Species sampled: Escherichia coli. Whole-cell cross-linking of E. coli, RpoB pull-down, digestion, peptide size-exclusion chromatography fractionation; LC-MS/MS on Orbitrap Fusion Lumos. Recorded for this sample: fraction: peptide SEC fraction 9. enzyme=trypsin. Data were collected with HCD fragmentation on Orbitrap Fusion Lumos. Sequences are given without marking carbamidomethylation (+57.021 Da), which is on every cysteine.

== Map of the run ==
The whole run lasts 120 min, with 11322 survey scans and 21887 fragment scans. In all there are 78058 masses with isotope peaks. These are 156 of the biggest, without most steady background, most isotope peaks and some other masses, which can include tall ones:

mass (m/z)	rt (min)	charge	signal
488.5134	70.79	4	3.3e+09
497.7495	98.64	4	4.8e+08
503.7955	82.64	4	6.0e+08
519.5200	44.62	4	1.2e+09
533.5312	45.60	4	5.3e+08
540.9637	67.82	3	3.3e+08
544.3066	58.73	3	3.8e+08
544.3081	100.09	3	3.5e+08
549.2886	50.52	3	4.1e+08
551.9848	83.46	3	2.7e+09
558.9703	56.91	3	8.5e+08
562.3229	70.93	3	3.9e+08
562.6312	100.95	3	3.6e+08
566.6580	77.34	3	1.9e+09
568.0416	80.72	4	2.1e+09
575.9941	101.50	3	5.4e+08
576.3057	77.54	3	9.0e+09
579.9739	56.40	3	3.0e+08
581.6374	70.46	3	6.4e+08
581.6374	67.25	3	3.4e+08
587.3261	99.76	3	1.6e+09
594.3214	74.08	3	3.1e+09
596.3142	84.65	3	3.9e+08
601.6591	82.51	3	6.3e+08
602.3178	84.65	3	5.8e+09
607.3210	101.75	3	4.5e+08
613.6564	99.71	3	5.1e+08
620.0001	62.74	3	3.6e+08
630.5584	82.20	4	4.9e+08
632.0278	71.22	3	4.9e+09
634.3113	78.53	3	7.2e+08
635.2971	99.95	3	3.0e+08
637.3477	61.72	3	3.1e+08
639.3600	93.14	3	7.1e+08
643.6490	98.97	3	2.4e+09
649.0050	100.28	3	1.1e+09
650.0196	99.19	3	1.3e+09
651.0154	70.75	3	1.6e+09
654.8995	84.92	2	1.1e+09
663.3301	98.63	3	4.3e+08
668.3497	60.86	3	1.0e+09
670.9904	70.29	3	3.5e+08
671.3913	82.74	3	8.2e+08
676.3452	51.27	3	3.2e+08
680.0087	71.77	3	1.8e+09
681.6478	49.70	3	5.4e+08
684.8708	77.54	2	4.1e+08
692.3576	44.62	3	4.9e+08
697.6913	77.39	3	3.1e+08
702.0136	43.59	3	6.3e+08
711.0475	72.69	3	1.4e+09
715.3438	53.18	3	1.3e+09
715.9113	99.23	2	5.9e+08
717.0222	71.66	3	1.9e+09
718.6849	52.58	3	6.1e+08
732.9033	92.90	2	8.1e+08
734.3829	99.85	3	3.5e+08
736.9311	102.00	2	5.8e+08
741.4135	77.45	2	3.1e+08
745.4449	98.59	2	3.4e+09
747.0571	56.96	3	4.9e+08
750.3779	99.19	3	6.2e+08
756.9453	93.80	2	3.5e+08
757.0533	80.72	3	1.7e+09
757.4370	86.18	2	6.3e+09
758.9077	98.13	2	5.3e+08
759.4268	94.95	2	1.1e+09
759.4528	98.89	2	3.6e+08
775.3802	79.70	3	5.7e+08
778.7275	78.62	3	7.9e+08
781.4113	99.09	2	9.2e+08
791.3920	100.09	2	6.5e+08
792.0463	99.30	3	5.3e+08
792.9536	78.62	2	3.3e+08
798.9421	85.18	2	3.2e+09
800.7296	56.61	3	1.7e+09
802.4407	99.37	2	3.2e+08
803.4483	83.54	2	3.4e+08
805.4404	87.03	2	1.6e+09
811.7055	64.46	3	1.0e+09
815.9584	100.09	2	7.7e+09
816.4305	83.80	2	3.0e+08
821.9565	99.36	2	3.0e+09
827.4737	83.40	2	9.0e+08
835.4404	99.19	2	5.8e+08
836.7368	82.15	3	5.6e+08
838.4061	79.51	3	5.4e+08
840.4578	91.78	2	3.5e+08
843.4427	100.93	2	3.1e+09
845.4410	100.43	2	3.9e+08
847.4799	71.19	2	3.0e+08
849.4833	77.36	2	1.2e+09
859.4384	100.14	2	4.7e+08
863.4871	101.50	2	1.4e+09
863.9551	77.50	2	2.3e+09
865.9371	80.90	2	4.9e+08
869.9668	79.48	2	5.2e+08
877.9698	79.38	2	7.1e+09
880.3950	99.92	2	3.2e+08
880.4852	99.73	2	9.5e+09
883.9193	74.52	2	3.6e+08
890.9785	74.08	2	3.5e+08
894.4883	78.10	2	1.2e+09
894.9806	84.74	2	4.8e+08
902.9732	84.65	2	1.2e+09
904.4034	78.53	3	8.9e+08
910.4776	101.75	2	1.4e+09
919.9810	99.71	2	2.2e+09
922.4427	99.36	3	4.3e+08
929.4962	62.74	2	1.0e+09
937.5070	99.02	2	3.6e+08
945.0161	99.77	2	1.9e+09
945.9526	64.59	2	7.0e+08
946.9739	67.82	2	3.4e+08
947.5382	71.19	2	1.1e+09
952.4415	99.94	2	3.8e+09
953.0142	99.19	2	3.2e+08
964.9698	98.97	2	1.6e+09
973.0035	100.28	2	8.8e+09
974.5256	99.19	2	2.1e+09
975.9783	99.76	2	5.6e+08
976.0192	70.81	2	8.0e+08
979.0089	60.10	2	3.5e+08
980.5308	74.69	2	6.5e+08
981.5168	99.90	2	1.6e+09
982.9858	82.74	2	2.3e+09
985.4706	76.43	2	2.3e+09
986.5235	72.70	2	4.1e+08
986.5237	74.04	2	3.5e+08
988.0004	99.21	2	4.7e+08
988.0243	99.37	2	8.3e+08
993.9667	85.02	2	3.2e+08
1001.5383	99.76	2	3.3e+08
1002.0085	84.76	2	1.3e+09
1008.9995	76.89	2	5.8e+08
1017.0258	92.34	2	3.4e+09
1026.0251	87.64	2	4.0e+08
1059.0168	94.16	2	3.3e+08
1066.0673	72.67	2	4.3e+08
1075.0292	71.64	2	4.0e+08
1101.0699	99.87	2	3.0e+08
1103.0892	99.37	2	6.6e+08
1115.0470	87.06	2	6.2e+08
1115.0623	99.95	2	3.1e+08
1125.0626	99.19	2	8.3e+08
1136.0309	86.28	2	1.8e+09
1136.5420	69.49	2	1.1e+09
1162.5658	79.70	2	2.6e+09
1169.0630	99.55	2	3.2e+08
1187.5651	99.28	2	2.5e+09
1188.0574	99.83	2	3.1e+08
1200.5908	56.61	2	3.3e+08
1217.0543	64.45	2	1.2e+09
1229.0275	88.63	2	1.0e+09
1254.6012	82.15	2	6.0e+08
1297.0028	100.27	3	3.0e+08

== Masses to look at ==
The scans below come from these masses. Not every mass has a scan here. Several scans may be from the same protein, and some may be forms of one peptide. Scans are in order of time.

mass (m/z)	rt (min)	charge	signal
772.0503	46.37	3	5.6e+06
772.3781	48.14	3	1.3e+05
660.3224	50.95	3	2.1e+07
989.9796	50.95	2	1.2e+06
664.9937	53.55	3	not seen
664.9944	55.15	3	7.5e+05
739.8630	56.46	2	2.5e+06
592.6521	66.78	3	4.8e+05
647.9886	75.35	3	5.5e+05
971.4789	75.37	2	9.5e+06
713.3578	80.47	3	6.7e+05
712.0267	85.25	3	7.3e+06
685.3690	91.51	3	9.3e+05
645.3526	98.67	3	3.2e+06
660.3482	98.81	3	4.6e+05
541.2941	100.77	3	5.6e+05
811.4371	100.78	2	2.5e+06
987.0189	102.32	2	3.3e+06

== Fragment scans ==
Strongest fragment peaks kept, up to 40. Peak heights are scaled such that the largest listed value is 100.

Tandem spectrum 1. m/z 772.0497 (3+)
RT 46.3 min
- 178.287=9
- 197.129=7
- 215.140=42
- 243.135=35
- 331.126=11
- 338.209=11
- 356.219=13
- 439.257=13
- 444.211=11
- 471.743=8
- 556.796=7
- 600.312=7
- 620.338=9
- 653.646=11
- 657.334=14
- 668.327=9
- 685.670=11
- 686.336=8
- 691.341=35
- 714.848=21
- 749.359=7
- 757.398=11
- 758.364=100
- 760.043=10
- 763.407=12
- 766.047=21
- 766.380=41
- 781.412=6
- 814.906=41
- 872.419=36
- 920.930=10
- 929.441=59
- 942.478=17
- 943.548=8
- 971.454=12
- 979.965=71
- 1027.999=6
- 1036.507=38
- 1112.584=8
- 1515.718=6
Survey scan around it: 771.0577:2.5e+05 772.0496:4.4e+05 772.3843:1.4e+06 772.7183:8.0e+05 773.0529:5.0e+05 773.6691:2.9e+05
Top candidate: EILTNDISDNSGLGQHTTTAAR
Assignment confidence: confident
Source protein: Small ribosomal subunit biogenesis GTPase RsgA (rsgA, P39286)
Annotated peaks: {"215.140": "a2", "243.135": "b2", "331.126": "int. TND", "338.209": "b3-H2O", "356.219": "b3", "439.257": "b4-H2O", "444.211": "int. LTND", "471.743": "y9++", "556.796": "y11++", "600.312": "y12++", "620.338": "y6", "653.646": "y19+++", "657.334": "y13++", "668.327": "b6-H2O", "686.336": "b6", "691.341": "y20+++", "714.848": "y14++", "749.359": "y15-H2O++", "757.398": "y7", "758.364": "y15++", "766.047": "precursor-H2O+++", "766.380": "precursor-NH3+++", "781.412": "b7-H2O", "814.906": "y16++", "872.419": "y17++", "920.930": "y18-NH3++", "929.441": "y18++", "942.478": "y9", "971.454": "y19-NH3++", "979.965": "y19++", "1027.999": "y20-NH3++", "1036.507": "y20++", "1112.584": "y11", "1515.718": "y15"}

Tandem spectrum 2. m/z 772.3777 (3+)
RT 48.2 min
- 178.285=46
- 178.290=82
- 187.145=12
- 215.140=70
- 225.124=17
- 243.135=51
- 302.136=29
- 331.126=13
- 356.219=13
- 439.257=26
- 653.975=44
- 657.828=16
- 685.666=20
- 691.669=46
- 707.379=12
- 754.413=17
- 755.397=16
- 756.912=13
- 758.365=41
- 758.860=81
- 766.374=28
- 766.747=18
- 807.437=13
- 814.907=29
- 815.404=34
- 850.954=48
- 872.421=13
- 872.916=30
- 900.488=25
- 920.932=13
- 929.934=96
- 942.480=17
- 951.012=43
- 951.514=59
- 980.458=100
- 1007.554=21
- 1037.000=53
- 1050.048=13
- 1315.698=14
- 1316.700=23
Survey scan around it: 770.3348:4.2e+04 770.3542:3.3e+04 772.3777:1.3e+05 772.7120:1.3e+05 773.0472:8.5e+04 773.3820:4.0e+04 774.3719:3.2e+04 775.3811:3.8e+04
Against scan 1, this peptide measures about 0.98 Da heavier. Shared peaks include that scan's b2, b3 and y9. Moved by the same mass, divided by the ion's charge: that scan's y13++ to 657.828, y15++ to 758.860, y16++ to 815.404, y17++ to 872.916, y18++ to 929.934.
Top candidate: EILTNDISDN[Deamidated]SGLGQHTTTAAR
Assignment confidence: possible
Not ruled out: EILTN[Deamidated]DISDNSGLGQHTTTAAR, unlikely
These differ only in where the modification sits.
Source protein: Small ribosomal subunit biogenesis GTPase RsgA (rsgA, P39286)
Annotated peaks (best match): {"215.140": "a2", "225.124": "b2-H2O", "243.135": "b2", "331.126": "int. TND", "356.219": "b3", "439.257": "b4-H2O", "653.975": "y19+++", "657.828": "y13++", "691.669": "y20+++", "758.860": "y15++", "766.374": "precursor-H2O+++", "815.404": "y16++", "872.916": "y17++", "920.932": "y18-H2O++", "929.934": "y18++", "942.480": "y9", "980.458": "y19++", "1037.000": "y20++"}

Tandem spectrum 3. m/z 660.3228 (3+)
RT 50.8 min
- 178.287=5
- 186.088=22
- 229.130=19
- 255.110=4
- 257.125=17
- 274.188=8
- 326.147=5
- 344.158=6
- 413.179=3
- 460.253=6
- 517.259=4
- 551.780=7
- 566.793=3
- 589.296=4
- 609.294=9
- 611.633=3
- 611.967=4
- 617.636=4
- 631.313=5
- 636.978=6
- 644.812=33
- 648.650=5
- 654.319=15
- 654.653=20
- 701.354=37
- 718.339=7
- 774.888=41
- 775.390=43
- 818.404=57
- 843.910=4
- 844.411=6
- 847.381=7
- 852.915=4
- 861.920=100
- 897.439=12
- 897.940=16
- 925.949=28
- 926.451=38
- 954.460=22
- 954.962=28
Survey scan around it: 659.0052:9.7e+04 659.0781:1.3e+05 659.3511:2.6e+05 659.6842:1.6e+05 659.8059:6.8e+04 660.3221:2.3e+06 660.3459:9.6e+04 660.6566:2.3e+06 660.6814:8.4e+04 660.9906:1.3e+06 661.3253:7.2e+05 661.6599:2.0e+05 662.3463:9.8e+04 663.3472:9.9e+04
Top candidate: AGGASSFLADRVEEEGEVR
Assignment confidence: confident
Source protein: Sulfite reductase [NADPH] flavoprotein alpha-component (cysJ, P38038)
Annotated peaks: {"186.088": "b3", "229.130": "a4", "257.125": "b4", "274.188": "y2", "326.147": "b5-H2O", "344.158": "b5", "413.179": "b6-H2O", "460.253": "y4", "517.259": "b11++", "551.780": "y9++", "566.793": "b12++", "589.296": "y5", "609.294": "y10++", "617.636": "y17+++", "631.313": "b13++", "644.812": "y11++", "654.319": "precursor-H2O+++", "654.653": "precursor-NH3+++", "701.354": "y12++", "718.339": "y6", "774.888": "y13++", "775.390": "y13++ M+1", "818.404": "y14++", "847.381": "y7", "852.915": "y15-H2O++", "861.920": "y15++", "897.439": "y16++", "897.940": "y16++ M+1", "925.949": "y17++", "926.451": "y17++ M+1", "954.460": "y18++", "954.962": "y18++ M+1"}

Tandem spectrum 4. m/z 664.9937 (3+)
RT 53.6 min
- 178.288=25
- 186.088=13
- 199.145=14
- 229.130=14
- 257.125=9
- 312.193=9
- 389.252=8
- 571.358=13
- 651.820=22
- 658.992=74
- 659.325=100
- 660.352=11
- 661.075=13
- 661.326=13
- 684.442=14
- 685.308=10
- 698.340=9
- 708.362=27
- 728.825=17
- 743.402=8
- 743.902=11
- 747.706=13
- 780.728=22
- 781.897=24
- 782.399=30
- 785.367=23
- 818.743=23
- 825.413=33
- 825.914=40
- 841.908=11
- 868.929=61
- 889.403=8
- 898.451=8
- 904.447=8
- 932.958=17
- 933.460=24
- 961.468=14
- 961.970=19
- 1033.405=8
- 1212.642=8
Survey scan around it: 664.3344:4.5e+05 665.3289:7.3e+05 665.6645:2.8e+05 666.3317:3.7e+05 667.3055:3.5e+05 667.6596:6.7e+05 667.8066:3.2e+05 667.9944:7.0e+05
Top candidate: AGGASSFLADRVEE[Methyl]EGEVR
Assignment confidence: unlikely
Not ruled out: AGGASSFLADRVE[Methyl]EEGEVR, unlikely; AGGASSFLADRVEEE[Methyl]GEVR, unlikely; AGGASSFLADRVEEEGE[Methyl]VR, unlikely
These differ only in where the modification sits.
Source protein: Sulfite reductase [NADPH] flavoprotein alpha-component (cysJ, P38038), if the peptide is right
Annotated peaks (best match): {"186.088": "b3", "229.130": "a4", "257.125": "b4", "651.820": "y11++", "658.992": "precursor-H2O+++", "659.325": "precursor-NH3+++", "708.362": "y12++", "781.897": "y13++", "782.399": "y13++ M+1", "825.413": "y14++", "825.914": "y14++ M+1", "868.929": "y15++", "904.447": "y16++", "932.958": "y17++", "933.460": "y17++ M+1", "961.468": "y18++", "961.970": "y18++ M+1"}

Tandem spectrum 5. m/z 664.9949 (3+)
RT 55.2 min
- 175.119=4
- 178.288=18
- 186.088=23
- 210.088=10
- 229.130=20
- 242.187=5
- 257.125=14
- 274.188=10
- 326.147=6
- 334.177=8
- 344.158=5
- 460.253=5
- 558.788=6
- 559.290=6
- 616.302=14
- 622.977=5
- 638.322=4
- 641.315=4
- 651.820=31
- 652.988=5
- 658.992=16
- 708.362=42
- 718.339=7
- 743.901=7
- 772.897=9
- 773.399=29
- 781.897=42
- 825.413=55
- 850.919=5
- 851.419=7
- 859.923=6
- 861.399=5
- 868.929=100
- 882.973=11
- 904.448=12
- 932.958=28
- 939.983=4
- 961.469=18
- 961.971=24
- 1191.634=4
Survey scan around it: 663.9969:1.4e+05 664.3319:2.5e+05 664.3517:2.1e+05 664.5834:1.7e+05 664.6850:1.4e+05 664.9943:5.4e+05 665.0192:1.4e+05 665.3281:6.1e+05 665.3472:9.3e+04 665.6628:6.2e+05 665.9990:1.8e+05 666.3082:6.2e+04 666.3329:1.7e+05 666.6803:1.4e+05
Compared with scan 3, this peptide measures about 14.02 Da heavier. Shared peaks include scan 3's b3, b4, b5, y2, y4 and y6. Moved by the same mass, divided by the ion's charge: that scan's b13++ to 638.322, y7 to 861.399, y9++ to 558.788, y10++ to 616.302, y11++ to 651.820.
Top candidate: AGGASSFLADRVE[Methyl]EEGEVR
Assignment confidence: probable
Source protein: Sulfite reductase [NADPH] flavoprotein alpha-component (cysJ, P38038)
Annotated peaks: {"175.119": "y1", "186.088": "b3", "229.130": "a4", "257.125": "b4", "274.188": "y2", "326.147": "b5-H2O", "344.158": "b5", "460.253": "y4", "558.788": "y9++", "559.290": "y9++ M+1", "616.302": "y10++", "638.322": "b13++", "641.315": "y18+++", "651.820": "y11++", "658.992": "precursor-H2O+++", "708.362": "y12++", "718.339": "y6", "772.897": "y13-H2O++", "781.897": "y13++", "825.413": "y14++", "859.923": "y15-H2O++", "861.399": "y7", "868.929": "y15++", "904.448": "y16++", "932.958": "y17++", "961.469": "y18++", "961.971": "y18++ M+1"}

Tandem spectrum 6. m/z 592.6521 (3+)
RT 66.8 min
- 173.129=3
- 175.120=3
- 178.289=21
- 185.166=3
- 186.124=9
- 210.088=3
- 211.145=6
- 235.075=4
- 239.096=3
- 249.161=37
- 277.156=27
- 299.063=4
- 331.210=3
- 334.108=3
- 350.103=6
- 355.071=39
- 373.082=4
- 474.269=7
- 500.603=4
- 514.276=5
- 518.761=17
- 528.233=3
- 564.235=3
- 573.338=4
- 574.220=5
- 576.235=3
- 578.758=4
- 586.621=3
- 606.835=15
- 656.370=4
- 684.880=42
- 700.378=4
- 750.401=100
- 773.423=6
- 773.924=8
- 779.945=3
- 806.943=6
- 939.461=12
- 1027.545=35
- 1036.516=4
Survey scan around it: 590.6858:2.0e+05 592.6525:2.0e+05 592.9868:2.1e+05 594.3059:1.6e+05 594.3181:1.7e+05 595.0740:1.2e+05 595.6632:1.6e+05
Top candidate: YLMGVGKPEDLVE[Methyl]GVR
Assignment confidence: probable
Source protein: Queuine tRNA-ribosyltransferase (tgt, P0A849)
Annotated peaks: {"175.120": "y1", "186.124": "int. GK", "249.161": "a2", "277.156": "b2", "331.210": "y3", "474.269": "y4", "500.603": "y14+++", "514.276": "y9++", "573.338": "y5", "606.835": "y11++", "656.370": "y12++", "684.880": "y13++", "750.401": "y14++", "806.943": "y15++", "1027.545": "y9"}

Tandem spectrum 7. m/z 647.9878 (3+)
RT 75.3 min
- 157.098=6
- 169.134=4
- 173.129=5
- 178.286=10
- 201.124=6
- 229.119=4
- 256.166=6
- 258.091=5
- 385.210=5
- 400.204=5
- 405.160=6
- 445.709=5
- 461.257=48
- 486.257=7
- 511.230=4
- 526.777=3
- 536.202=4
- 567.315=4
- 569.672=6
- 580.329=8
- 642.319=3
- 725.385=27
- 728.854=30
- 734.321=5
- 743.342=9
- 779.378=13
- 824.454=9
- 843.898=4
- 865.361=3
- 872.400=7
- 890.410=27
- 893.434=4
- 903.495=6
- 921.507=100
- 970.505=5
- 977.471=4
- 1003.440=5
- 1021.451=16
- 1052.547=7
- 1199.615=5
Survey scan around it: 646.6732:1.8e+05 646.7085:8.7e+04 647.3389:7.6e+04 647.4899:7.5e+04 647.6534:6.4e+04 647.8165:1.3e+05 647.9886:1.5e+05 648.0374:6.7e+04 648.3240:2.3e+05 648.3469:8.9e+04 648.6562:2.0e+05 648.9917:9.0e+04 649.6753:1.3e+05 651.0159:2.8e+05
Top candidate: GVVETPCFMPVGTYGTVK
Assignment confidence: confident
Source protein: Queuine tRNA-ribosyltransferase (tgt, P0A849)
Annotated peaks: {"157.098": "b2", "173.129": "int. TV-CO", "201.124": "int. TV", "229.119": "int. VE", "256.166": "b3", "258.091": "int. PC", "385.210": "b4", "405.160": "int. PCF", "461.257": "y9++", "486.257": "b5", "526.777": "y10++", "536.202": "int. PCFM", "567.315": "y5", "642.319": "precursor-NH3+++", "725.385": "y7", "728.854": "y13++", "743.342": "b7", "779.378": "y14++", "824.454": "y8", "843.898": "y15++", "872.400": "b8-H2O", "890.410": "b8", "893.434": "y16++", "903.495": "y9-H2O", "921.507": "y9", "1003.440": "b9-H2O", "1021.451": "b9", "1052.547": "y10", "1199.615": "y11"}

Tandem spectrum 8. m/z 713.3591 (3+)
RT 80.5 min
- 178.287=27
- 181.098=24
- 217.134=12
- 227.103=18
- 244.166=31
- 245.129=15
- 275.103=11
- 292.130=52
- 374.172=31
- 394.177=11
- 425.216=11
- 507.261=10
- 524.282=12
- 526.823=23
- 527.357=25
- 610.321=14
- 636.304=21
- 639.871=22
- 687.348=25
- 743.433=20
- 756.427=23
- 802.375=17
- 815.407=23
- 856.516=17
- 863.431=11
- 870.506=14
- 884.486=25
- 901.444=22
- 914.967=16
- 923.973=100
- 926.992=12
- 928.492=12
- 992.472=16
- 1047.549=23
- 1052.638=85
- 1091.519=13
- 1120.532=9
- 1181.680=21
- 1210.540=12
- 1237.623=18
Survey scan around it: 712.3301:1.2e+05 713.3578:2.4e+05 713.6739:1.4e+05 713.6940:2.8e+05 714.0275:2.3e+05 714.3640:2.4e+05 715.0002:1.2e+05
Top candidate: YQPGDALGVW[Trp->Kynurenin]YQNDPALVK
Assignment confidence: possible
Source protein: Sulfite reductase [NADPH] flavoprotein alpha-component (cysJ, P38038), if the peptide is right
Annotated peaks: {"275.103": "b2-NH3", "292.130": "b2", "524.282": "y9++", "527.357": "y5", "756.427": "y7", "802.375": "b8", "884.486": "y8", "901.444": "b9", "914.967": "y17-H2O++", "923.973": "y17++", "1047.549": "y9", "1091.519": "b10", "1237.623": "y10"}

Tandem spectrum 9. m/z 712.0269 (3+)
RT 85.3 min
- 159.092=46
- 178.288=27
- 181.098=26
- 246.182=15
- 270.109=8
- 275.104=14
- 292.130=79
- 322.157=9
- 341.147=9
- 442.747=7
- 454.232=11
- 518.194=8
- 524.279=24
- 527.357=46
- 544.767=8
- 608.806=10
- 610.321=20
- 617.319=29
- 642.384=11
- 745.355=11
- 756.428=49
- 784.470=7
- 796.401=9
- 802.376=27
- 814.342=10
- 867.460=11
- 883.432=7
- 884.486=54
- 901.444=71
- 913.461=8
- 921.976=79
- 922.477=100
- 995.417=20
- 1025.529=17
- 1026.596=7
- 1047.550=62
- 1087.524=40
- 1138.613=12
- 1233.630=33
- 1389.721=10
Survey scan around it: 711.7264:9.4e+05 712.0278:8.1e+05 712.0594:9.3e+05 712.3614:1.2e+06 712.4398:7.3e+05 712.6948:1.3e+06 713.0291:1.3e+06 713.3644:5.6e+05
Top candidate: YQPGDALGVWYQNDPALVK
Assignment confidence: confident
Source protein: Sulfite reductase [NADPH] flavoprotein alpha-component (cysJ, P38038)
Annotated peaks: {"159.092": "immonium W", "246.182": "y2", "270.109": "int. PGD", "275.104": "b2-NH3", "292.130": "b2", "341.147": "int. PGDA", "442.747": "y8++", "454.232": "int. PGDAL", "524.279": "y9++", "527.357": "y5", "608.806": "y10-NH3++", "617.319": "y10++", "642.384": "y6", "745.355": "b7", "756.428": "y7", "802.376": "b8", "867.460": "y8-NH3", "883.432": "b9-H2O", "884.486": "y8", "901.444": "b9", "913.461": "y17-NH3++", "921.976": "y17++", "922.477": "y17++ M+1", "1047.550": "y9", "1087.524": "b10", "1233.630": "y10", "1389.721": "y12"}

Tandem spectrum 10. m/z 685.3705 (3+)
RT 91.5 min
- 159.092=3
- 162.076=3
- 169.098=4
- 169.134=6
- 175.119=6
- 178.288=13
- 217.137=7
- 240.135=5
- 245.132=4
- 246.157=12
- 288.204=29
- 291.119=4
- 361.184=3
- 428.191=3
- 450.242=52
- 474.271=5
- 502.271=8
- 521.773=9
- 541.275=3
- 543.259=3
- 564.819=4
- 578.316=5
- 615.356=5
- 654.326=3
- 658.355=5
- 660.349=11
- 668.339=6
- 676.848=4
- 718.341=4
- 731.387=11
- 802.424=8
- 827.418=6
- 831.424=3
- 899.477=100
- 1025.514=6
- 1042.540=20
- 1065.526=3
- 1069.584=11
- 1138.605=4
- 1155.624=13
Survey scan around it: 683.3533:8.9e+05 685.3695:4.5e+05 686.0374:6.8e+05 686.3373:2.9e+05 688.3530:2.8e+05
Top candidate: LMSAVLNQQGLPAAWLDAR
Assignment confidence: confident
Source protein: Bifunctional aspartokinase/homoserine dehydrogenase 2 (metL, P00562)
Annotated peaks: {"159.092": "immonium W", "169.098": "int. PA", "175.119": "y1", "217.137": "a2", "240.135": "int. PAA", "245.132": "b2", "246.157": "y2", "361.184": "y3", "428.191": "int. NQQG", "450.242": "y8++", "474.271": "y4", "502.271": "b5", "615.356": "b6", "654.326": "int. PAAWLD", "660.349": "y5", "731.387": "y6", "802.424": "y7", "899.477": "y8", "1025.514": "b10-NH3", "1042.540": "b10", "1069.584": "y10", "1138.605": "b11-NH3", "1155.624": "b11"}

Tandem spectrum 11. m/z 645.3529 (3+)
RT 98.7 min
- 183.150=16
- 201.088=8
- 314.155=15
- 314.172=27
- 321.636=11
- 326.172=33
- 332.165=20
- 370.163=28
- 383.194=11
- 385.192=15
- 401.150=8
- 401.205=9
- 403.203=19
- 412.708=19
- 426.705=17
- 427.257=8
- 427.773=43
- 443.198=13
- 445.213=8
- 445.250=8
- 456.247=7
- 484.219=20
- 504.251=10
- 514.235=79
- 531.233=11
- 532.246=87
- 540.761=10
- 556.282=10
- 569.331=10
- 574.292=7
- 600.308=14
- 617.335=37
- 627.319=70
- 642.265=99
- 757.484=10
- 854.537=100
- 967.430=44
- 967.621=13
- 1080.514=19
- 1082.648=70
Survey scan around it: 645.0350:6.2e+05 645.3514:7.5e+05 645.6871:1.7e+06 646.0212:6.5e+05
Top candidate: HFDNQPIDLPLDVLLGK
Assignment confidence: probable
Source protein: Phosphoribosylformylglycinamidine synthase (purL, Q8XA46)
Annotated peaks: {"321.636": "b5++", "326.172": "int. PID", "370.163": "b6++", "426.705": "b7++", "427.773": "y8++", "484.219": "b8++", "532.246": "b9-NH3++", "540.761": "b9++", "642.265": "b5", "757.484": "y7", "854.537": "y8", "967.430": "b8", "967.621": "y9", "1080.514": "b9", "1082.648": "y10"}

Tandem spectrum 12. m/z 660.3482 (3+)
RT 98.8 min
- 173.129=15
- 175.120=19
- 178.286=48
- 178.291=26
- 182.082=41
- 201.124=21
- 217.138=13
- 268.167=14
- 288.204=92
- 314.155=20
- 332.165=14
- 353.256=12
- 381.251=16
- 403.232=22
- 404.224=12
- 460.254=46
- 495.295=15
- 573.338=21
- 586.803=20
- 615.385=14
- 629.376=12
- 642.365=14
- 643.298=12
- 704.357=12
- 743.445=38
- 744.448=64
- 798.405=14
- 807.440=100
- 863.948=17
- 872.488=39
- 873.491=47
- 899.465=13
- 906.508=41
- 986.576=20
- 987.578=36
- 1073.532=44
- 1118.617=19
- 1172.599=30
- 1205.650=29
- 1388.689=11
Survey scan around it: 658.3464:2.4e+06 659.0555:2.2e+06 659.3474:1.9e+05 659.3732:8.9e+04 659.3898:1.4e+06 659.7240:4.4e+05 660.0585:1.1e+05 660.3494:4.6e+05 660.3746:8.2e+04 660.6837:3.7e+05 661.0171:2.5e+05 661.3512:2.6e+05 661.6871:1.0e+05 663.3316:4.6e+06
Top candidate: GPILTDSGGFQVFSLGDIR
Assignment confidence: confident
Source protein: Queuine tRNA-ribosyltransferase (tgt, P0A849)
Annotated peaks: {"173.129": "int. SL-CO", "175.120": "y1", "201.124": "int. SL", "268.167": "b3", "288.204": "y2", "353.256": "a4", "381.251": "b4", "403.232": "y3", "404.224": "y7++", "460.254": "y4", "573.338": "y5", "642.365": "y6-H2O", "798.405": "b9", "807.440": "y7", "906.508": "y8", "1073.532": "b11", "1172.599": "b12", "1388.689": "b14-H2O"}

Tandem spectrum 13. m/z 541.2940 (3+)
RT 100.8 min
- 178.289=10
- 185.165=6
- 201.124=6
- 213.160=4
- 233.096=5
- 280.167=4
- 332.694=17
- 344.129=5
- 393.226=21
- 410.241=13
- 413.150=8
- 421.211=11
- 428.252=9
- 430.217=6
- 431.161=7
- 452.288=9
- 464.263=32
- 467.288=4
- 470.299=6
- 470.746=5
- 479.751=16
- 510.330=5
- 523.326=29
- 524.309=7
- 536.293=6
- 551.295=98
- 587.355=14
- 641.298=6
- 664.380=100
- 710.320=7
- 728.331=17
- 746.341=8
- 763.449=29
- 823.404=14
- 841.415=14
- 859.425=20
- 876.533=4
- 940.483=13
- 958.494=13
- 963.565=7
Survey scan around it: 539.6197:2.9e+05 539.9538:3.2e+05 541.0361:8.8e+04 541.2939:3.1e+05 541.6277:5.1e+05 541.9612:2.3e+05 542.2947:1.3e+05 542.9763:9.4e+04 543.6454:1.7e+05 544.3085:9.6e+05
Top candidate: EMTSPLSLVISAFAR
Assignment confidence: confident
Source protein: Phosphoribosylformylglycinamidine synthase (purL, Q8XA46)
Annotated peaks: {"185.165": "int. LV-CO", "201.124": "int. LS", "213.160": "int. LV", "233.096": "a2", "332.694": "y6++", "344.129": "b3-H2O", "393.226": "y3", "431.161": "b4-H2O", "464.263": "y4", "510.330": "int. PLSLV", "551.295": "y5", "587.355": "y11++", "641.298": "b6-H2O", "664.380": "y6", "728.331": "b7-H2O", "746.341": "b7", "763.449": "y7", "841.415": "b8-H2O", "859.425": "b8", "876.533": "y8", "940.483": "b9-H2O", "958.494": "b9", "963.565": "y9"}

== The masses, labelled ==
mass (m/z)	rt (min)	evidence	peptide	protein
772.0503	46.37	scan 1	EILTNDISDNSGLGQHTTTAAR	rsgA
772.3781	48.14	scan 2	EILTNDISDN[Deamidated]SGLGQHTTTAAR (site uncertain)	rsgA
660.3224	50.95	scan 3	AGGASSFLADRVEEEGEVR	cysJ
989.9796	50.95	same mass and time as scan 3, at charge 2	AGGASSFLADRVEEEGEVR	cysJ
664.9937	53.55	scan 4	AGGASSFLADRVEE[Methyl]EGEVR (only a guess)	cysJ, if the peptide is right
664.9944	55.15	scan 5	AGGASSFLADRVE[Methyl]EEGEVR	cysJ
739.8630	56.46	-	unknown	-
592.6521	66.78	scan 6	YLMGVGKPEDLVE[Methyl]GVR	tgt
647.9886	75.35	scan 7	GVVETPCFMPVGTYGTVK	tgt
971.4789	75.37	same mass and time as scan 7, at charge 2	GVVETPCFMPVGTYGTVK	tgt
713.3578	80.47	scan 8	YQPGDALGVW[Trp->Kynurenin]YQNDPALVK (only a guess)	cysJ, if the peptide is right
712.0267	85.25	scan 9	YQPGDALGVWYQNDPALVK	cysJ
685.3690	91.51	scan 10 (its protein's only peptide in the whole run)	LMSAVLNQQGLPAAWLDAR	metL (rests on one peptide)
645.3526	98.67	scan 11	HFDNQPIDLPLDVLLGK	purL
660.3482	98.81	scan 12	GPILTDSGGFQVFSLGDIR	tgt
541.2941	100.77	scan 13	EMTSPLSLVISAFAR	purL
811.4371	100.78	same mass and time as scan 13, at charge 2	EMTSPLSLVISAFAR	purL
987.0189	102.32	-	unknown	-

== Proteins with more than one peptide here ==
- Scans 3, 5 and 9: 2 peptides of Sulfite reductase [NADPH] flavoprotein alpha-component (cysJ, P38038). These scans cover residues 270-288 and 418-436 of its 599 residues. Scans 4 and 8 may belong here too.
- Scans 6, 7 and 12: 3 peptides of Queuine tRNA-ribosyltransferase (tgt, P0A849). These scans cover residues 22-39, 84-102 and 242-257 of its 375 residues.
- Scans 11 and 13: 2 peptides of Phosphoribosylformylglycinamidine synthase (purL, Q8XA46). These scans cover residues 592-608 and 793-807 of its 1295 residues.